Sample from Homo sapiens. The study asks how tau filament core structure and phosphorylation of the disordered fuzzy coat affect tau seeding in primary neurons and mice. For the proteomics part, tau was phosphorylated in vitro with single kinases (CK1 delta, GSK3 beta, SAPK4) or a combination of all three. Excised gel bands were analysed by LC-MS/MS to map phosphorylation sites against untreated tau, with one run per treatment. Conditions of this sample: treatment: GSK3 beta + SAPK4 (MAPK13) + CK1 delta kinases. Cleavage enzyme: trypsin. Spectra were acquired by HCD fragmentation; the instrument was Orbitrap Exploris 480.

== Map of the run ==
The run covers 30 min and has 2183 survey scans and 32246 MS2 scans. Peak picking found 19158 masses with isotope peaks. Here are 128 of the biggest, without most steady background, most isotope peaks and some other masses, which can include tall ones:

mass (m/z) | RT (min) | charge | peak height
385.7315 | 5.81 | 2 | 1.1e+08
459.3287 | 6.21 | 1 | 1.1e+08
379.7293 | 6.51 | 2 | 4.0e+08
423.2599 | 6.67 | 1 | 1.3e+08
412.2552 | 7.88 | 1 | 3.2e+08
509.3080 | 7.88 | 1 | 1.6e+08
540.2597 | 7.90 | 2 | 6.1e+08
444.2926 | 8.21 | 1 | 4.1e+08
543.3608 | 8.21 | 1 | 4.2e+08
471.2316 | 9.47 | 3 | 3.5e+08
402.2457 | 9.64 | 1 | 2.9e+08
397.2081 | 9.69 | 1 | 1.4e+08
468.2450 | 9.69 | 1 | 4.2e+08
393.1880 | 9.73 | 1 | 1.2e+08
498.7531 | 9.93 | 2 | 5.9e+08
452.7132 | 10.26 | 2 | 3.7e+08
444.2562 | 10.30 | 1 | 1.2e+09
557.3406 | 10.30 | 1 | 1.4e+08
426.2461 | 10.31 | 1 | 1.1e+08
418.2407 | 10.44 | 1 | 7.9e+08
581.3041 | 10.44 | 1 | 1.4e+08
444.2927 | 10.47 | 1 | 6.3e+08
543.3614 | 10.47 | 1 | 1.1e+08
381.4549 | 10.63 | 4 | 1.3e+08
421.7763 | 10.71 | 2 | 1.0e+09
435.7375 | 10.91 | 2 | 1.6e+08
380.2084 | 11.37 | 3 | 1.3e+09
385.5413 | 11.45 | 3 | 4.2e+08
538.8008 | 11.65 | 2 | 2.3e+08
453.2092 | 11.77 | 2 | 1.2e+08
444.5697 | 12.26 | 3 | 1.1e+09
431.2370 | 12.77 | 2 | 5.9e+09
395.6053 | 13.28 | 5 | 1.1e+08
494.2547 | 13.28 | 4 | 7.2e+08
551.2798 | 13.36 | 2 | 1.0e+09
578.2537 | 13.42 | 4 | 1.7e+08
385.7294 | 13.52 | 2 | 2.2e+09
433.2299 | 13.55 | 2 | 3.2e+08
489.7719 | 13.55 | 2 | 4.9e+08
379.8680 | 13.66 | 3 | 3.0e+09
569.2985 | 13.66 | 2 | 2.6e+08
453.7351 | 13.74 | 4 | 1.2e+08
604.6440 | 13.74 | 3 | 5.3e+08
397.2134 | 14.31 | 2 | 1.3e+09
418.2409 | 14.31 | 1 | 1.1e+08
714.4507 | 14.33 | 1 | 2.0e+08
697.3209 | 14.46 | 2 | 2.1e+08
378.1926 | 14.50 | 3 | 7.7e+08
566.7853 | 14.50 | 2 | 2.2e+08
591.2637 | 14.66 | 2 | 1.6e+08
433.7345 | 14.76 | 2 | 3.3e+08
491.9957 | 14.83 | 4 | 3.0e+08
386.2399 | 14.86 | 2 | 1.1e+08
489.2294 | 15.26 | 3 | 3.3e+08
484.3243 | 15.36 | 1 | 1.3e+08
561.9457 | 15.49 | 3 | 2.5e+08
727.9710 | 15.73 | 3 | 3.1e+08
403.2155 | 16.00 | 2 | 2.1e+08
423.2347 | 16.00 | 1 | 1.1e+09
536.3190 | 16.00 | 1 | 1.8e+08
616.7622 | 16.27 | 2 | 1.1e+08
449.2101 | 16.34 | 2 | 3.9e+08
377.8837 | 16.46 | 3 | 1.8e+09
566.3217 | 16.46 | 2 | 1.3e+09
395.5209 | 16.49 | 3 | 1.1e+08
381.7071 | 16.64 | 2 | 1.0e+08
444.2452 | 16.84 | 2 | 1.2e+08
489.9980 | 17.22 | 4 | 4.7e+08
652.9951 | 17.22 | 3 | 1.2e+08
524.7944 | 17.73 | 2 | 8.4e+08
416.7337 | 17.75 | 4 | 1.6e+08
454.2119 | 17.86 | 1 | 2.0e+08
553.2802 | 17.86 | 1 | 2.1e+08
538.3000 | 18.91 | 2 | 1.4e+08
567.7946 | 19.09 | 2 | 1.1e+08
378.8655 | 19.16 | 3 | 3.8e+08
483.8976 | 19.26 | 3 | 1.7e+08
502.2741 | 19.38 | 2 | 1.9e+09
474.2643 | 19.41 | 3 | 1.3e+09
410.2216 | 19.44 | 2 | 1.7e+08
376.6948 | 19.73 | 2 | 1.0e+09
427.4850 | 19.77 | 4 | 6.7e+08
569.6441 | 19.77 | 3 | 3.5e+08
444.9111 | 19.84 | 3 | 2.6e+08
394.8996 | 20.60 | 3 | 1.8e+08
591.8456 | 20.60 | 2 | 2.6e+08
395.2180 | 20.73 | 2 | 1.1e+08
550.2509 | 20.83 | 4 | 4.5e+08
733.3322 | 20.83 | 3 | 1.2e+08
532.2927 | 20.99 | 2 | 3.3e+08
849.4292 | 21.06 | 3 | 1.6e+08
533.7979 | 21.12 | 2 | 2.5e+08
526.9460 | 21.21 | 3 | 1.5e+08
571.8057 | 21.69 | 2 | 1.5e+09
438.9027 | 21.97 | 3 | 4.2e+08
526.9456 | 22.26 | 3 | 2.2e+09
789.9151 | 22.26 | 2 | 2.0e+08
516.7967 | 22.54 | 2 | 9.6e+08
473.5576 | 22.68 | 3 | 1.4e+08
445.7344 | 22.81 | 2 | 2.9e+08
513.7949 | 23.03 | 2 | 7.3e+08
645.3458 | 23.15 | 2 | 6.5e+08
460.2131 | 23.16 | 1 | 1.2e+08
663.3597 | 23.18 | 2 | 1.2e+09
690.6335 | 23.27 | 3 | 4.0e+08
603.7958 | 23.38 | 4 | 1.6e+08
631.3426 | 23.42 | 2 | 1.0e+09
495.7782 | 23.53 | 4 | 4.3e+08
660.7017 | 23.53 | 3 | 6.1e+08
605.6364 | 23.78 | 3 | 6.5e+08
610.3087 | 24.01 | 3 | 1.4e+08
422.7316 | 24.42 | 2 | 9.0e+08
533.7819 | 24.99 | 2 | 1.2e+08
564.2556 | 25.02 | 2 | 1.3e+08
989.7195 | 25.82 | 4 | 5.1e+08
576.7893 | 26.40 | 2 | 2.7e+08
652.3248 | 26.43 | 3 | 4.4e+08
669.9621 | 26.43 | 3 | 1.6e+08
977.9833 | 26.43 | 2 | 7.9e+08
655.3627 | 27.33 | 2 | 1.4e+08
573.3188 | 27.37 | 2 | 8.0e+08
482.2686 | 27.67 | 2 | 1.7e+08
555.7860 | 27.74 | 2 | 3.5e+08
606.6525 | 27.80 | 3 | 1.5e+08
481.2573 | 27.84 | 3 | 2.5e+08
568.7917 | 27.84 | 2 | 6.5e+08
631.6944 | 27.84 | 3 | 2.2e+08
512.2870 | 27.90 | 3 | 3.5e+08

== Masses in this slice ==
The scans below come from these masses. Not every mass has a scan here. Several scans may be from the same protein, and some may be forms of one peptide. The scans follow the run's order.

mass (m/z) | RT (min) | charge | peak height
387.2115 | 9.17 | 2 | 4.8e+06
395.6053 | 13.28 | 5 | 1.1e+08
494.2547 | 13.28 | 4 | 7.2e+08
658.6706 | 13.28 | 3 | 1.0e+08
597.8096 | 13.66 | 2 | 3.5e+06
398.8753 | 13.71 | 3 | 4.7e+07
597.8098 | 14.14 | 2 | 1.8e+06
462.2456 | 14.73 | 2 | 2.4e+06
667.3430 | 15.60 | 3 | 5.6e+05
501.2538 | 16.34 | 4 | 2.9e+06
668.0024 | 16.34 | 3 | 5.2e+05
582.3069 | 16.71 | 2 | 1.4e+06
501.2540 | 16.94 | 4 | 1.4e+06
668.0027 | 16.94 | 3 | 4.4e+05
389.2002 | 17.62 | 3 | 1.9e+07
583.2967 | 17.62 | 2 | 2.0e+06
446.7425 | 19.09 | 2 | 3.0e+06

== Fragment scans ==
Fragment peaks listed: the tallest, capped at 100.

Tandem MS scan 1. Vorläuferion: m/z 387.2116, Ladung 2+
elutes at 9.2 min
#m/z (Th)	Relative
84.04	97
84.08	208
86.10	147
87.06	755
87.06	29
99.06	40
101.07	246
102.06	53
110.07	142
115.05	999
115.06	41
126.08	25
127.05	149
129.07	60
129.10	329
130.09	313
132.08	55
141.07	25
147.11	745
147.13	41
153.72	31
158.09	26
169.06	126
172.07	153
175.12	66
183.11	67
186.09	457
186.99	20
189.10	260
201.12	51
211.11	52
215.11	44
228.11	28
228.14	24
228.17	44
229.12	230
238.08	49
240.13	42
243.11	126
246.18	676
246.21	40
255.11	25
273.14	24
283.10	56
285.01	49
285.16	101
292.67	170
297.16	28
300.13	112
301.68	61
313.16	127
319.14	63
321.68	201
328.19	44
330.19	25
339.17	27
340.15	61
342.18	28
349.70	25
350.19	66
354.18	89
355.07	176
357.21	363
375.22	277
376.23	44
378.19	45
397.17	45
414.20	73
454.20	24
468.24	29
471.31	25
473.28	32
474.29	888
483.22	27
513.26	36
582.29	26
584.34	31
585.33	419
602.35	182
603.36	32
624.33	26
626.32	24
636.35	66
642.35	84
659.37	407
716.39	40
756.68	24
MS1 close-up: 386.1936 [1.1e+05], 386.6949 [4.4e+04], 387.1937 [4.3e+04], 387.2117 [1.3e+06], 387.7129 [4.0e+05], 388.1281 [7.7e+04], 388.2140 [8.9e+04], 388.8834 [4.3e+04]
Rank 1: GGGQVEVK [0.99]
Labelled peaks:
imm E-18 84.04
imm K-17 84.08
a2 87.06
imm Q 101.07
imm E 102.06
b2 115.05
y1-18 129.10
y1-17 130.09
y1 147.11
internal GQ-28 158.09
b3 172.07
internal GQ 186.09
internal VE-28 201.12
internal VE-18 211.11
internal QV 228.14
y2-18 228.17
internal VE 229.12
internal GGQ 243.11
y2 246.18
b4-17 283.10
internal GQV 285.16
y5-18^2 292.67
b4 300.13
y5^2 301.68
y6-17^2 321.68
internal VEV 328.19
y6^2 330.19
internal GGQV 342.18
y7-18^2 349.70
y7-17^2 350.19
y3-18 357.21
y3 375.22
internal GQVE 414.20
y4 474.29
y5-18 584.34
y5-17 585.33
y5 602.35
y6-17 642.35
y6 659.37
y7 716.39

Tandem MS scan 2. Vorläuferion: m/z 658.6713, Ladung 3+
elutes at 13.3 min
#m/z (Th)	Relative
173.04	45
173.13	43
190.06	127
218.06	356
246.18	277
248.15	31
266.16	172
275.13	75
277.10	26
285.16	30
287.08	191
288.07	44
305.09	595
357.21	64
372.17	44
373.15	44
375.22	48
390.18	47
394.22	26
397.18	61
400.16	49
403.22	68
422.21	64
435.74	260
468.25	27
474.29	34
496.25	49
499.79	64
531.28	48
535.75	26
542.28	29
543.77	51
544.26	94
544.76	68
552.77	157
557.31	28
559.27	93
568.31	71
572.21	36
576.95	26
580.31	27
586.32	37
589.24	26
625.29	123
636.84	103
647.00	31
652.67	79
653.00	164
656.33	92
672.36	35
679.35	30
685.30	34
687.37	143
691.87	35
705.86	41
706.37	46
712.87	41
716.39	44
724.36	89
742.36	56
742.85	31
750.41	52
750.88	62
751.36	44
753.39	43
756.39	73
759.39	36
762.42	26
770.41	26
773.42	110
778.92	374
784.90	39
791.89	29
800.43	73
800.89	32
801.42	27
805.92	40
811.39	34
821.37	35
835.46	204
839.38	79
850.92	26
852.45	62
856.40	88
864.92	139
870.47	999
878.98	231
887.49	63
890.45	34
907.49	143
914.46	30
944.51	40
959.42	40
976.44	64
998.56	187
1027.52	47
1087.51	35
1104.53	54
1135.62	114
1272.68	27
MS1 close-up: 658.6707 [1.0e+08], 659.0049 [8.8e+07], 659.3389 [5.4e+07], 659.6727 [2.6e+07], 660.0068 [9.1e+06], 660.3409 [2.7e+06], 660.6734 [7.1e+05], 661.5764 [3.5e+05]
Compared with scan 1, the neutral mass is about 1200.58 Da heavier. Recurring here: scan 1's y2, y3, y4 and y7.
Rank 1: C(cam)GSLGNIHHKPGGGQVEVK [0.99]
Labelled peaks:
a2 190.06
b2 218.06
y2 246.18
internal HK 266.16
internal HH 275.13
a3 277.10
internal LGN 285.16
b3-18 287.08
b3 305.09
y3-18 357.21
y3 375.22
internal PGGGQ 397.18
b4-18 400.16
internal HHK 403.22
internal GNIH 422.21
y9^2 435.74
y4 474.29
internal PGGGQV 496.25
y10^2 499.79
b10-18^2 543.77
b10-17^2 544.26
b10^2 552.77
y16^3 557.31
y11^2 568.31
b6-17 572.21
y17^3 586.32
b6 589.24
y12^2 636.84
p-18^3 652.67
p-17^3 653.00
b7-17 685.30
y7 716.39
y14^2 750.41
y8-17 756.39
y15-17^2 770.41
y8 773.42
y15^2 778.92
a8 811.39
b8-18 821.37
y16^2 835.46
b8 839.38
y9-18 852.45
b17-17^2 856.40
b17^2 864.92
y9 870.47
y17^2 878.98
y18^2 907.49
b18^2 914.46
b9-17 959.42
b9 976.44
y10 998.56
b10-17 1087.51
b10 1104.53
y11 1135.62
y12 1272.68

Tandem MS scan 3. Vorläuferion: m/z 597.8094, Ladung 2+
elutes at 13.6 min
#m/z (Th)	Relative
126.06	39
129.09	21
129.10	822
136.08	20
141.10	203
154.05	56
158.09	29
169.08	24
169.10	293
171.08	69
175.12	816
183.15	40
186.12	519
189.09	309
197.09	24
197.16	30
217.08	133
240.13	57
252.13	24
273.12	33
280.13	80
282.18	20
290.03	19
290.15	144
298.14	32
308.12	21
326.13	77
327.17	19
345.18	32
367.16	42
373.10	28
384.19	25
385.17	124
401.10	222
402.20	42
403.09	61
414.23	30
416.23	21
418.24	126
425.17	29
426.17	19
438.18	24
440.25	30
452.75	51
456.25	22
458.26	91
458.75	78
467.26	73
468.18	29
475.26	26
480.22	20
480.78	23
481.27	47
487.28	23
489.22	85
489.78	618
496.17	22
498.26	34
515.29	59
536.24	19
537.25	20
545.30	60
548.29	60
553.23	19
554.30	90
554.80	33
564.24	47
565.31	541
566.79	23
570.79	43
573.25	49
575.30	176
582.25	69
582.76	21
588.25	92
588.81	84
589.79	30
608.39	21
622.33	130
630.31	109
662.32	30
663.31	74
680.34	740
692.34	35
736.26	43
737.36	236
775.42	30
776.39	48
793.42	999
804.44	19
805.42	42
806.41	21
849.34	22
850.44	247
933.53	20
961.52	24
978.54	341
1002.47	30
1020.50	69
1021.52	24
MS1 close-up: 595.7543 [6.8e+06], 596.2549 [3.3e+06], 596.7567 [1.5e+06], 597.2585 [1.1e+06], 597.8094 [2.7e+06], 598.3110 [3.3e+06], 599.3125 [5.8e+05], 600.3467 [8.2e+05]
Rank 1: SEK(cam)LDFKDR [0.75] or something unlisted [0.25]
Labelled peaks:
y1-17 158.09
y1 175.12
a2 189.09
b2 217.08
y2-17 273.12
y2 290.15
b3-18 384.19
b3-17 385.17
b3 402.20
internal K(cam)LD 414.23
y3 418.24
y7^2 489.78
b4-17 498.26
b4 515.29
y4-17 548.29
y4 565.31
p-18^2 588.81
b5 630.31
y5-18 662.32
y5-17 663.31
y5 680.34
y6-18 775.42
y6-17 776.39
y6 793.42
y7-17 961.52
y7 978.54
b8 1020.50

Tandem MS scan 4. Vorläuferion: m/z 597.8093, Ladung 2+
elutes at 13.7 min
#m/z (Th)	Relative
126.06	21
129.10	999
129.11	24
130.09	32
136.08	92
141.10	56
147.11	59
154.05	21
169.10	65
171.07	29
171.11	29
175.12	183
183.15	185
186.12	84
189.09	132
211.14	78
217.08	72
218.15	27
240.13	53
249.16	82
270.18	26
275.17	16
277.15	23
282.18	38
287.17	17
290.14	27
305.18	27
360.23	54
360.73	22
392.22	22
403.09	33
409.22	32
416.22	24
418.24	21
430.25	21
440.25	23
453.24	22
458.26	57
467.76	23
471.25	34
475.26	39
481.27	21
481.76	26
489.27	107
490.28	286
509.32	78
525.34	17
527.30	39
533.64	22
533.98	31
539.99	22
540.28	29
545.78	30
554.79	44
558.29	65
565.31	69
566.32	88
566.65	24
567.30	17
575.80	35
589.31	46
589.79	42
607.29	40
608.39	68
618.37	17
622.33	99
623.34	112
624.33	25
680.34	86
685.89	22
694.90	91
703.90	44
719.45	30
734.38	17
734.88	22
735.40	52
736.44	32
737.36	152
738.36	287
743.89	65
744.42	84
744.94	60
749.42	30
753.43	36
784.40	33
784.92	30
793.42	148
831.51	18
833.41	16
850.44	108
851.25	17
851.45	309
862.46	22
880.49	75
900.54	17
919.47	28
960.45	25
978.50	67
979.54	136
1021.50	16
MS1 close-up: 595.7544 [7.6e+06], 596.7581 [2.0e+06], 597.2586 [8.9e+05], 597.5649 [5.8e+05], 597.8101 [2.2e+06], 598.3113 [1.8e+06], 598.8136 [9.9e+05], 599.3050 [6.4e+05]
Rank 1: SEKLD(cam)FKDR [0.30] or SEKLDFK(cam)DR [0.10] or something unlisted [0.60]
Labelled peaks under the best match:
imm R 129.11
y1 175.12
a2 189.09
b2 217.08
y2 290.14
y3 418.24
b4-18 440.25
b7^2 453.24
b4 458.26
y8-17^2 545.78
y4 565.31
y5 737.36
y6-17 833.41
y6 850.44

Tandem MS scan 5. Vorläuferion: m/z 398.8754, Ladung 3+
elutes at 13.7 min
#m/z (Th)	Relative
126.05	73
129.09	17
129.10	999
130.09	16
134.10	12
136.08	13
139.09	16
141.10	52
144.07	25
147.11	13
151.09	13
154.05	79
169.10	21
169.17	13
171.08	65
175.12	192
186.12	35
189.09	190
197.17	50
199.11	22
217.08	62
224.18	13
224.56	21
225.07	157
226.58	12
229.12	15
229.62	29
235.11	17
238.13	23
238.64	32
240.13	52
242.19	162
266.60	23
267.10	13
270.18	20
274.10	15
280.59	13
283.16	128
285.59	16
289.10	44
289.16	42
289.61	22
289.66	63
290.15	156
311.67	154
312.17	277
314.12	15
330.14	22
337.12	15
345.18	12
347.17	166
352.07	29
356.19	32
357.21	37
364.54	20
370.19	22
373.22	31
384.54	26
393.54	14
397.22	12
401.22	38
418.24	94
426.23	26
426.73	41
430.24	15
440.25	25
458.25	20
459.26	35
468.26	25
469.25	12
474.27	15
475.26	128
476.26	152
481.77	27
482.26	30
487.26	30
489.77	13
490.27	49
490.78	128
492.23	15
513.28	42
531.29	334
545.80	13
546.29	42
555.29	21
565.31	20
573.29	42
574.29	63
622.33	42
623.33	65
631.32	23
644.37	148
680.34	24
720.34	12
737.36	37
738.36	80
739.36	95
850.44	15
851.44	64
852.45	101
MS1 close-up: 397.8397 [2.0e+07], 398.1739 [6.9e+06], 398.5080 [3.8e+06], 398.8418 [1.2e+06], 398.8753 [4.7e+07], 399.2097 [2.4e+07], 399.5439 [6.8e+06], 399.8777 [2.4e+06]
Rank 1: SEKLDFKD(cam)R [0.70] or SEKLDFK(cam)DR [0.05] or something unlisted [0.25]
Labelled peaks under the best match:
y1 175.12
a2 189.09
b2 217.08
y3-17^2 229.62
y3^2 238.13
y4^2 311.67
y2-17 330.14
b3 345.18
y2 347.17
b4-18 440.25
y3 475.26
y7^2 489.77
b5 573.29
y4 622.33
y5 737.36
y6 850.44

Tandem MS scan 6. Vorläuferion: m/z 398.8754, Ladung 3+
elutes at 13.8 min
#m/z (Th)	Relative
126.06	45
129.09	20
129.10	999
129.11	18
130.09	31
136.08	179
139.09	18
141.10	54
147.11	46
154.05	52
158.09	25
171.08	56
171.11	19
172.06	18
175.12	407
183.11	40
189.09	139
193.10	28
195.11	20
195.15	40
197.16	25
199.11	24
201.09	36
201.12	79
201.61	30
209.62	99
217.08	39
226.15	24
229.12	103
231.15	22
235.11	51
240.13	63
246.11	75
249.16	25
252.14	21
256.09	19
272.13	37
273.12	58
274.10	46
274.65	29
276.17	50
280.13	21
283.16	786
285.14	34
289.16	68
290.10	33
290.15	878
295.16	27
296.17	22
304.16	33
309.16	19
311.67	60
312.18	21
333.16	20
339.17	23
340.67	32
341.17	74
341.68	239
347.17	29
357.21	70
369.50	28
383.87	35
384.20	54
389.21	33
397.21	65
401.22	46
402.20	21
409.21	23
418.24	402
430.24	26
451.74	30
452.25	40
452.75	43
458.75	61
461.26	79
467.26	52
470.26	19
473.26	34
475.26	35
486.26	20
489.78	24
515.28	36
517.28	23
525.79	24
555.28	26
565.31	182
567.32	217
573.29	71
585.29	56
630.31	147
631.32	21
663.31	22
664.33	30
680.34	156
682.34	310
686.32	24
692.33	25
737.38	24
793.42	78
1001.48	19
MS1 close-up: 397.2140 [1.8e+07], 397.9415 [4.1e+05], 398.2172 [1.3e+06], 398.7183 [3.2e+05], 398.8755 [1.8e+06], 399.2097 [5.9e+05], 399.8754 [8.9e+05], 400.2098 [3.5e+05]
Rank 1: (cam)-SEKLDFKDR [0.80] or SE(cam)KLDFKDR [0.05]
Labelled peaks under the best match:
imm R 129.11
y1-17 158.09
y1 175.12
internal LD-28 201.12
y3^2 209.62
internal LD 229.12
a2 246.11
b2-18 256.09
y2-18 272.13
y2-17 273.12
b2 274.10
internal FK 276.17
y4^2 283.16
y2 290.15
y5^2 340.67
internal KLD 357.21
y6^2 397.21
y3-17 401.22
y3 418.24
y7-17^2 452.75
y7^2 461.26
internal EKLD 486.26
b4 515.28
y8^2 525.79
y4 565.31
b5 630.31
y5-17 663.31
y5 680.34
y6 793.42

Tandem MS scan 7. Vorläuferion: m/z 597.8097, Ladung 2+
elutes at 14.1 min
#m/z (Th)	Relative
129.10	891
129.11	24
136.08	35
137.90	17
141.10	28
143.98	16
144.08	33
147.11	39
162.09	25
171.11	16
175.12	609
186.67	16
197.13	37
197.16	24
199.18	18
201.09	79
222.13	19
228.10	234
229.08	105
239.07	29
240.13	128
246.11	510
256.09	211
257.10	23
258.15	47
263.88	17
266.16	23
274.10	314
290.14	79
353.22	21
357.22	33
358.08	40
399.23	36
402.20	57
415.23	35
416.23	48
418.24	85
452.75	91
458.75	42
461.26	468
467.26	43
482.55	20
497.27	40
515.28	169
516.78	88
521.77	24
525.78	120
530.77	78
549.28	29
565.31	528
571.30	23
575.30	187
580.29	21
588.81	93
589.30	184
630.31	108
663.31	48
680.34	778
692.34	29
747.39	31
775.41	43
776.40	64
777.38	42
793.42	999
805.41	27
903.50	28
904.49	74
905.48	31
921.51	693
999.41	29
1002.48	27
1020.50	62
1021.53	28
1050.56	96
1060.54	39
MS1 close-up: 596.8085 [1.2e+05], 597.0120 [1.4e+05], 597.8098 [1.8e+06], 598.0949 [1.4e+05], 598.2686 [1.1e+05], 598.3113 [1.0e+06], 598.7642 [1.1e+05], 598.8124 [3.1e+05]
Rank 1: (cam)-SEKLDFKDR [0.75] or something unlisted [0.25]
Labelled peaks:
imm R 129.11
y1 175.12
a2 246.11
b2-18 256.09
b4^2 258.15
b2 274.10
y2 290.14
b3 402.20
y3 418.24
y7-17^2 452.75
y7^2 461.26
b4-18 497.27
b4 515.28
y8-18^2 516.78
y8^2 525.78
y4 565.31
p-18^2 588.81
p-17^2 589.30
b5 630.31
y5-17 663.31
y5 680.34
y6-18 775.41
y6-17 776.40
b6 777.38
y6 793.42
y7-18 903.50
y7-17 904.49
b7 905.48
y7 921.51
b8-18 1002.48
b8 1020.50
y8 1050.56

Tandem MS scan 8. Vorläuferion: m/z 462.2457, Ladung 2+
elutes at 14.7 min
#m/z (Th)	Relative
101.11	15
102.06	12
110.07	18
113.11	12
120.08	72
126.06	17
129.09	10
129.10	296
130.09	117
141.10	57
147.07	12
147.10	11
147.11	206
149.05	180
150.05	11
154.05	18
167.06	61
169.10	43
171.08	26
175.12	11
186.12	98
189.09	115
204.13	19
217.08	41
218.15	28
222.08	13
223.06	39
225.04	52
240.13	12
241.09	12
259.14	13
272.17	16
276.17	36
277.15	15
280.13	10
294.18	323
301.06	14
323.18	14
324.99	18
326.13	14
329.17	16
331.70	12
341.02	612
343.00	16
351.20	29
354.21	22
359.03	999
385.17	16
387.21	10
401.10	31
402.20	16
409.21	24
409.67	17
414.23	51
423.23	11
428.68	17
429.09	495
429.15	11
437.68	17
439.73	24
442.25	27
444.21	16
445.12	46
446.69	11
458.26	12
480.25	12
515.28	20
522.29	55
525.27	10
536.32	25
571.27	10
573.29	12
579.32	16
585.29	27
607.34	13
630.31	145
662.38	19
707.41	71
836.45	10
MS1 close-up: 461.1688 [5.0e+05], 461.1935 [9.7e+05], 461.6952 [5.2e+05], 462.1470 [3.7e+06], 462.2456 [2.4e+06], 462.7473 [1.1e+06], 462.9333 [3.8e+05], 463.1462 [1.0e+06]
Rank 1: SEK(cam)LDFK [0.90]
Labelled peaks:
imm K 101.11
imm E 102.06
imm F 120.08
y1-18 129.10
y1-17 130.09
y1 147.11
a2 189.09
b2 217.08
y2-18 276.17
y2-17 277.15
y2 294.18
y5^2 354.21
b3-17 385.17
b3 402.20
y3 409.21
internal K(cam)LD 414.23
b4 515.28
y4 522.29
b5 630.31
y5 707.41
y6 836.45

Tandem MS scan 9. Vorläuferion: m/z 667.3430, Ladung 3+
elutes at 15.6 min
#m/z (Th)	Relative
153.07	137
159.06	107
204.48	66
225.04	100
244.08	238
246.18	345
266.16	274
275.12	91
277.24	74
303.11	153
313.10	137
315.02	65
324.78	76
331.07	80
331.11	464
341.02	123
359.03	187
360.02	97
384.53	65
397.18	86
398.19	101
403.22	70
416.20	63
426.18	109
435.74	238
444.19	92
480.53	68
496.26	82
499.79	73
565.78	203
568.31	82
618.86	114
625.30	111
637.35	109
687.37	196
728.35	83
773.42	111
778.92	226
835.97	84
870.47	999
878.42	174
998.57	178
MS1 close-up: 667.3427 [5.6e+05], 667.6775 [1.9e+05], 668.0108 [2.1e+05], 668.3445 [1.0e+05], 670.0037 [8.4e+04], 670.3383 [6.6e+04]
Relative to scan 2, this peptide measures about 26.02 Da heavier. Shared peaks include scan 2's y2, y8, y9, y9^2, y10, y11^2 and y15^2. Shifted by that mass, divided by the ion's charge: that scan's b2 to 244.08, b3 to 331.11, b10^2 to 565.78.
Rank 1: (+26)-C(cam)GSLGNIHHKPGGGQVEVK [0.90]
Labelled peaks:
a1 159.06
b2 244.08
y2 246.18
internal HK 266.16
internal HH 275.12
a3 303.11
b3-18 313.10
b3 331.11
internal HHK 403.22
b4-18 426.18
y9^2 435.74
b4 444.19
b10^2 565.78
y11^2 568.31
b7 728.35
y8 773.42
y15^2 778.92
y9 870.47
y10 998.57

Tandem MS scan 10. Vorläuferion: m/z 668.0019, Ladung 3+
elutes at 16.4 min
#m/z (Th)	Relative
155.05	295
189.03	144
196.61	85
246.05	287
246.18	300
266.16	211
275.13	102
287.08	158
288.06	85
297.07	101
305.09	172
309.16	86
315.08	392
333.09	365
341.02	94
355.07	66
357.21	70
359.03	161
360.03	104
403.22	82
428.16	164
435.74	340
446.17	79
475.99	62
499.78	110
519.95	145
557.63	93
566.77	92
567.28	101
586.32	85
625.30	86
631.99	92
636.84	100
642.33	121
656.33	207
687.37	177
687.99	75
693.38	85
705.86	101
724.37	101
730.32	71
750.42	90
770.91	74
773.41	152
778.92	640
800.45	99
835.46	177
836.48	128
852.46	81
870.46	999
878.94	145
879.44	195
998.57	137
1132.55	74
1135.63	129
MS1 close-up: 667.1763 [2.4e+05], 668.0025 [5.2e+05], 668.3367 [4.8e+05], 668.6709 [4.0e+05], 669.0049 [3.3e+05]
Relative to scan 2, this peptide measures about 27.99 Da heavier. Shared peaks include scan 2's y10, y10^2, y11, y12^2, y14^2, y15^2, y16^2 and y17^3. Shifted by that mass, divided by the ion's charge: that scan's b2 to 246.05, b3 to 333.09, b10 to 1132.55, b10^2 to 566.77.
Rank 1: (fo)-C(cam)GSLGNIHHKPGGGQVEVK [0.90]
Labelled peaks:
b1 189.03
b2 246.05
y2 246.18
internal HK 266.16
internal HH 275.13
a3 305.09
b3-18 315.08
b3 333.09
y3-18 357.21
internal HHK 403.22
b4-18 428.16
y9^2 435.74
b4 446.17
y10^2 499.78
b10^2 566.77
y17^3 586.32
y12^2 636.84
y6-17 642.33
y13^2 693.38
b7 730.32
y14^2 750.42
y8 773.41
y15^2 778.92
y16^2 835.46
y9-18 852.46
y9 870.46
y10 998.57
b10 1132.55
y11 1135.63

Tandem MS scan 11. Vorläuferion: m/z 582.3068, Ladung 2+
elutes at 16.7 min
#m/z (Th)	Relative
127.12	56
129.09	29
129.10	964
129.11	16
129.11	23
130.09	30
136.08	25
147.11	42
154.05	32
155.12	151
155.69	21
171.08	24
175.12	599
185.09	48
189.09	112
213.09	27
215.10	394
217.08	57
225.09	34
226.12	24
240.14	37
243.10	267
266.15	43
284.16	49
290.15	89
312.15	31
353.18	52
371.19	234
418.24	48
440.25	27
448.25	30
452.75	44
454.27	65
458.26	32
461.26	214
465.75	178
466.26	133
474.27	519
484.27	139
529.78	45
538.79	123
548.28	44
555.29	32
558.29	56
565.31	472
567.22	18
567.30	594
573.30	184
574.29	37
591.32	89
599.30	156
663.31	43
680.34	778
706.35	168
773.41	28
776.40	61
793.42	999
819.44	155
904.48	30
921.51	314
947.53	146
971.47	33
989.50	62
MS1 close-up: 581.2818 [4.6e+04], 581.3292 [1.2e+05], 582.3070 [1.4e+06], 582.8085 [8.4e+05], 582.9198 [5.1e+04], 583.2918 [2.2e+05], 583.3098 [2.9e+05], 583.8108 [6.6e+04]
Rank 1: (+26)-SEKLDFKDR [0.75] or something unlisted [0.25]
Labelled peaks:
imm R 129.11
y1 175.12
a2 215.10
b2-18 225.09
b2 243.10
y2 290.15
b3-18 353.18
b3 371.19
y3 418.24
y7-17^2 452.75
y7^2 461.26
b4-18 466.26
b4 484.27
y4-17 548.28
y4 565.31
p-18^2 573.30
b5 599.30
y5-17 663.31
y5 680.34
y6-17 776.40
y6 793.42
y7-17 904.48
y7 921.51
b8 989.50

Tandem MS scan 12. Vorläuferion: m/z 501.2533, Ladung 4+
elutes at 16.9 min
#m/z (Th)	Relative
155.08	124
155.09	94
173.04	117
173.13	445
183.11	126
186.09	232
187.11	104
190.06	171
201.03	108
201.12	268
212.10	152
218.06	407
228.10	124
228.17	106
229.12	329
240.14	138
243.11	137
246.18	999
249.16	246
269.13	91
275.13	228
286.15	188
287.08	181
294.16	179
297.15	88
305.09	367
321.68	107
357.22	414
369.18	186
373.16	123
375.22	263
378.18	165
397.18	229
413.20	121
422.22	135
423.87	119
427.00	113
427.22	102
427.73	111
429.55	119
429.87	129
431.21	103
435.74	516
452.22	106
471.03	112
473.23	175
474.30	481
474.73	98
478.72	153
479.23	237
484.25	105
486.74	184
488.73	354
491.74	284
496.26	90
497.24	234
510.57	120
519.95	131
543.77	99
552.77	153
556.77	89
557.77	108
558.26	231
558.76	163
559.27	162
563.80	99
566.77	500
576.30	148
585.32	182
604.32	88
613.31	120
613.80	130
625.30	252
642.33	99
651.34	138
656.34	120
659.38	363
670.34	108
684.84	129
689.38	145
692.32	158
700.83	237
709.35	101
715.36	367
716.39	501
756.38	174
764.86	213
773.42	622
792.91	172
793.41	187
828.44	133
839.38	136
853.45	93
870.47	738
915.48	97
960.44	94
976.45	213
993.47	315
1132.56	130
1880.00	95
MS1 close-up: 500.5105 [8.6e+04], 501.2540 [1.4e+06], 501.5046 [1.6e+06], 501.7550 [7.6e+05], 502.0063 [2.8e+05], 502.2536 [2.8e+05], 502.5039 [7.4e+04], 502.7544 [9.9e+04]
The same neutral mass as scan 10, in a different charge state. A modification may sit on another residue here, which would move the fragments between the two sites. Shared peaks include that scan's b10^2, y2, y8, y9 and y9^2.
Rank 1: C(cam)GSLGNIHHK(fo)PGGGQVEVK [0.90]
Labelled peaks:
internal PG 155.08
internal SL-28 173.13
internal SL-18 183.11
internal GQ 186.09
a2 190.06
internal SL 201.12
internal PGG 212.10
b2 218.06
y2-18 228.17
internal VE 229.12
internal GGQ 243.11
y2 246.18
internal PGGG 269.13
internal HH 275.13
b3-18 287.08
internal HK(fo) 294.16
b3 305.09
y6-17^2 321.68
y3-18 357.22
y3 375.22
b10^3 378.18
internal PGGGQ 397.18
internal GNIH 422.22
y9-17^2 427.22
b12^3 429.55
y9^2 435.74
y4 474.30
b9^2 488.73
b10-18^2 557.77
b10-17^2 558.26
b10^2 566.77
y5-17 585.32
y12-17^2 642.33
y6 659.38
b14-17^2 692.32
b14^2 700.83
y7 716.39
y8-17 756.38
b15^2 764.86
y8 773.42
y15^2 792.91
y15^2 M+1 793.41
b8 839.38
y9-17 853.45
y9 870.47
b9 976.45

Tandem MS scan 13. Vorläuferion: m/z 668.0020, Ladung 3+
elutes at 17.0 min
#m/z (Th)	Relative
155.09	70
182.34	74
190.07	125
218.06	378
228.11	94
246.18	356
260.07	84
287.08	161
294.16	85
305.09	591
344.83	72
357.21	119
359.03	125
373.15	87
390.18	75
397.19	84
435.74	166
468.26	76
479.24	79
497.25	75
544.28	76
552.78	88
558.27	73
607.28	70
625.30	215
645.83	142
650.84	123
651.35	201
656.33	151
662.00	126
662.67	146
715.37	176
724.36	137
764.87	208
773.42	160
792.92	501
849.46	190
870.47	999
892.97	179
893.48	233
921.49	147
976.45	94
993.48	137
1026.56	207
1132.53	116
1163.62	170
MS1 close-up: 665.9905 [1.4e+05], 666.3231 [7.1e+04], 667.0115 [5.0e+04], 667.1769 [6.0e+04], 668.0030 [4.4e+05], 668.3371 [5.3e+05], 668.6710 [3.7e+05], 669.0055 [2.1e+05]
Same neutral mass as scan 12, at another charge and at about the same time. Shared peaks include that scan's b3, b9, b15^2, y2, y8, y9, y9^2 and y15^2.
Rank 1: C(cam)GSLGNIHHK(fo)PGGGQVEVK [0.90]
Labelled peaks:
a2 190.07
b2 218.06
y2 246.18
b3-18 287.08
internal HK(fo) 294.16
b3 305.09
y3-18 357.21
internal PGGGQ 397.19
y9^2 435.74
y12^2 650.84
p-18^3 662.00
b15^2 764.87
y8 773.42
y15^2 792.92
y16^2 849.46
y9 870.47
y17^2 892.97
y17^2 M+1 893.48
y18^2 921.49
b9 976.45
y10 1026.56
b10 1132.53
y11 1163.62

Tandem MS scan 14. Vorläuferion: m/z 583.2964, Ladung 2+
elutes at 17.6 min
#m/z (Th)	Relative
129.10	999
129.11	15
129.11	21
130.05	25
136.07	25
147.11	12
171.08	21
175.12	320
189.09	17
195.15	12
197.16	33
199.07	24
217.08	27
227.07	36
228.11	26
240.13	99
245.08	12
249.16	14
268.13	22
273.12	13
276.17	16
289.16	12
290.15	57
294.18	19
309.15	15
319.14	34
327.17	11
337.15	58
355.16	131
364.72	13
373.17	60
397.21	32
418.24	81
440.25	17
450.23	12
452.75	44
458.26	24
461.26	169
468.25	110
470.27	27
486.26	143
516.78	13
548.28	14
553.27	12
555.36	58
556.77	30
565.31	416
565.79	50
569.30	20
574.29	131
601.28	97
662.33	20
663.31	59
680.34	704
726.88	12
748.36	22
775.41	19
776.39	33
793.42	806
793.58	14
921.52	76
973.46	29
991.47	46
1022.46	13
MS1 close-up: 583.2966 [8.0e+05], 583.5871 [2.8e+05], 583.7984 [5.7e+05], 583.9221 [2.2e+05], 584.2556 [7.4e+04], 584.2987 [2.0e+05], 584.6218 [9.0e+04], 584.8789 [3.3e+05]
Rank 1: (fo)-SEKLDFKDR [0.85] or something unlisted [0.15]
Labelled peaks:
imm R 129.11
y1 175.12
a2 217.08
b2-18 227.07
b2 245.08
y2-17 273.12
internal FK 276.17
y2 290.15
b3-18 355.16
b3 373.17
y6^2 397.21
y3 418.24
y7-17^2 452.75
a4 458.26
y7^2 461.26
b4-18 468.25
b4 486.26
y8-18^2 516.78
y4-17 548.28
y4 565.31
p-18^2 574.29
b5 601.28
y5-18 662.33
y5-17 663.31
y5 680.34
b6 748.36
y6-18 775.41
y6-17 776.39
y6 793.42
y7 921.52
b8-18 973.46
b8 991.47

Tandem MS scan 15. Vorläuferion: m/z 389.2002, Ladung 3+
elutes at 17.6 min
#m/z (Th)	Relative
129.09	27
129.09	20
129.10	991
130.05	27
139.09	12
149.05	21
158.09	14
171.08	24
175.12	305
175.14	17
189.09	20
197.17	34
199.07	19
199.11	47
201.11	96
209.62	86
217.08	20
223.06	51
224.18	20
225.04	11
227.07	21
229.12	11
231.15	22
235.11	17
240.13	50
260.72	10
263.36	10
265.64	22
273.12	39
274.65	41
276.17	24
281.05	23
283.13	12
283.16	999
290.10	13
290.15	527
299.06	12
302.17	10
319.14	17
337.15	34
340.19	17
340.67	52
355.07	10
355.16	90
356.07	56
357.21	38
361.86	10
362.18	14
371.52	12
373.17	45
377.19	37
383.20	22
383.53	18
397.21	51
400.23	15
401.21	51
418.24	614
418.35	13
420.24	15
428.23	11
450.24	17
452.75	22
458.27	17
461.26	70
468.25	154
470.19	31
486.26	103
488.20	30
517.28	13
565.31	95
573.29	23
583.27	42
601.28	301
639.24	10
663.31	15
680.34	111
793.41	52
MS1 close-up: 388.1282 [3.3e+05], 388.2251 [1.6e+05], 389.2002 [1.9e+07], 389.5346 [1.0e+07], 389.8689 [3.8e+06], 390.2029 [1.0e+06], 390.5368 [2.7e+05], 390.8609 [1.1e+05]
The same neutral mass as scan 14, at another charge and at about the same time. Shared peaks include scan 14's b5, y1, y2, y3, y4, y5, y6^2 and y7^2.
Rank 1: (fo)-SEKLDFKDR [0.85] or something unlisted [0.15]
Labelled peaks:
y1-17 158.09
y1 175.12
y3-17^2 201.11
y3^2 209.62
a2 217.08
b2-18 227.07
internal LD 229.12
y2-17 273.12
y4-17^2 274.65
internal FK 276.17
y4^2 283.16
y2 290.15
y5^2 340.67
b3-18 355.16
internal KLD 357.21
b3 373.17
p-18^3 383.20
p-17^3 383.53
y6^2 397.21
y3-18 400.23
y3-17 401.21
y3 418.24
y7-17^2 452.75
y7^2 461.26
b4-18 468.25
b4 486.26
y4 565.31
a5 573.29
b5-18 583.27
b5 601.28
y5-17 663.31
y5 680.34

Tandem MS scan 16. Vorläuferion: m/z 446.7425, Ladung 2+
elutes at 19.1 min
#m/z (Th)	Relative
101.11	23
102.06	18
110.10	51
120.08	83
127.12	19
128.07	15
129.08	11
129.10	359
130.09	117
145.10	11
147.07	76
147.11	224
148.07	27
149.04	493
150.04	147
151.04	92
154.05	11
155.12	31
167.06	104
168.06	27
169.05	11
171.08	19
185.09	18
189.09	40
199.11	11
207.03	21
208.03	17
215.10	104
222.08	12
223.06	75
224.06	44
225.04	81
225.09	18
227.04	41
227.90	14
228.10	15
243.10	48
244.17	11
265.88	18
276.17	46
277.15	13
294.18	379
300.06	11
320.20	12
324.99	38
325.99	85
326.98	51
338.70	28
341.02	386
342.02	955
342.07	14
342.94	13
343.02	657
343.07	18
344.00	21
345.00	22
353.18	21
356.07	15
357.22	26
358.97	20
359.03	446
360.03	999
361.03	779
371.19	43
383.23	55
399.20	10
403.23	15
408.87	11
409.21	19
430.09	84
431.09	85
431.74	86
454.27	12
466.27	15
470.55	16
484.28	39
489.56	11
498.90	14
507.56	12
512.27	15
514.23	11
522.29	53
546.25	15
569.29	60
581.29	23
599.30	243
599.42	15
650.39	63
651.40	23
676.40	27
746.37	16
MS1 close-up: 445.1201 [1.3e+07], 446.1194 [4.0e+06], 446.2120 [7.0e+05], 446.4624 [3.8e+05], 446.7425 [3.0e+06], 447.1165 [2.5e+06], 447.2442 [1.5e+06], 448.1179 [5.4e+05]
Against scan 8, this peptide measures about 31.01 Da lighter. Shared peaks include that scan's y1, y2, y3 and y4. Shifted by that mass: that scan's b3 to 371.19, b4 to 484.28, b5 to 599.30.
Rank 1: (+26)-SEKLDFK [0.75] or something unlisted [0.25]
Labelled peaks:
imm K 101.11
imm E 102.06
imm F 120.08
y1-18 129.10
y1-17 130.09
y1 147.11
a2 215.10
b2-18 225.09
b2 243.10
y2-18 276.17
y2-17 277.15
y2 294.18
b3-18 353.18
b3 371.19
y3 409.21
b4-18 466.27
b4 484.28
y4 522.29
b5-18 581.29
b5 599.30
y5 650.39
b6 746.37

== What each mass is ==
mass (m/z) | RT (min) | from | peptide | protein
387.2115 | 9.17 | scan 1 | GGGQVEVK | MAPT
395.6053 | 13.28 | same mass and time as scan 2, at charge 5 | C(cam)GSLGNIHHKPGGGQVEVK | MAPT
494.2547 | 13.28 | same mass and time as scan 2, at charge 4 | C(cam)GSLGNIHHKPGGGQVEVK | MAPT
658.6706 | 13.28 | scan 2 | C(cam)GSLGNIHHKPGGGQVEVK | MAPT
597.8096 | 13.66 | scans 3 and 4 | SEK(cam)LDFKDR (uncertain) | MAPT, if the peptide is right
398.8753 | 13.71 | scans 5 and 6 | (cam)-SEKLDFKDR (site uncertain) | MAPT
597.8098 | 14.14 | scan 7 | (cam)-SEKLDFKDR (uncertain) | MAPT, if the peptide is right
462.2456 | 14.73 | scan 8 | SEK(cam)LDFK | MAPT
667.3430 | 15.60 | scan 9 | (+26)-C(cam)GSLGNIHHKPGGGQVEVK | MAPT
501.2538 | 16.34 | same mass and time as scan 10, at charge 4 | (fo)-C(cam)GSLGNIHHKPGGGQVEVK | MAPT
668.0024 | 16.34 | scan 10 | (fo)-C(cam)GSLGNIHHKPGGGQVEVK | MAPT
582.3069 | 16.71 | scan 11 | (+26)-SEKLDFKDR (uncertain) | MAPT, if the peptide is right
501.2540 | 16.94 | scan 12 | C(cam)GSLGNIHHK(fo)PGGGQVEVK | MAPT
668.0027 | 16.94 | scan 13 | C(cam)GSLGNIHHK(fo)PGGGQVEVK | MAPT
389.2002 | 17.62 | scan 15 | (fo)-SEKLDFKDR | MAPT
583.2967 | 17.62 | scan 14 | (fo)-SEKLDFKDR | MAPT
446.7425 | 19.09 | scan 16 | (+26)-SEKLDFK (uncertain) | MAPT, if the peptide is right

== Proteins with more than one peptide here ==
- Scans 1, 2, 6, 8, 9, 10, 12, 13, 14 and 15: 4 peptides of Microtubule-associated protein tau (MAPT, P10636). These scans cover residues 639-666 of its 758 residues. Scans 3, 4, 5, 7, 11 and 16 may belong here too.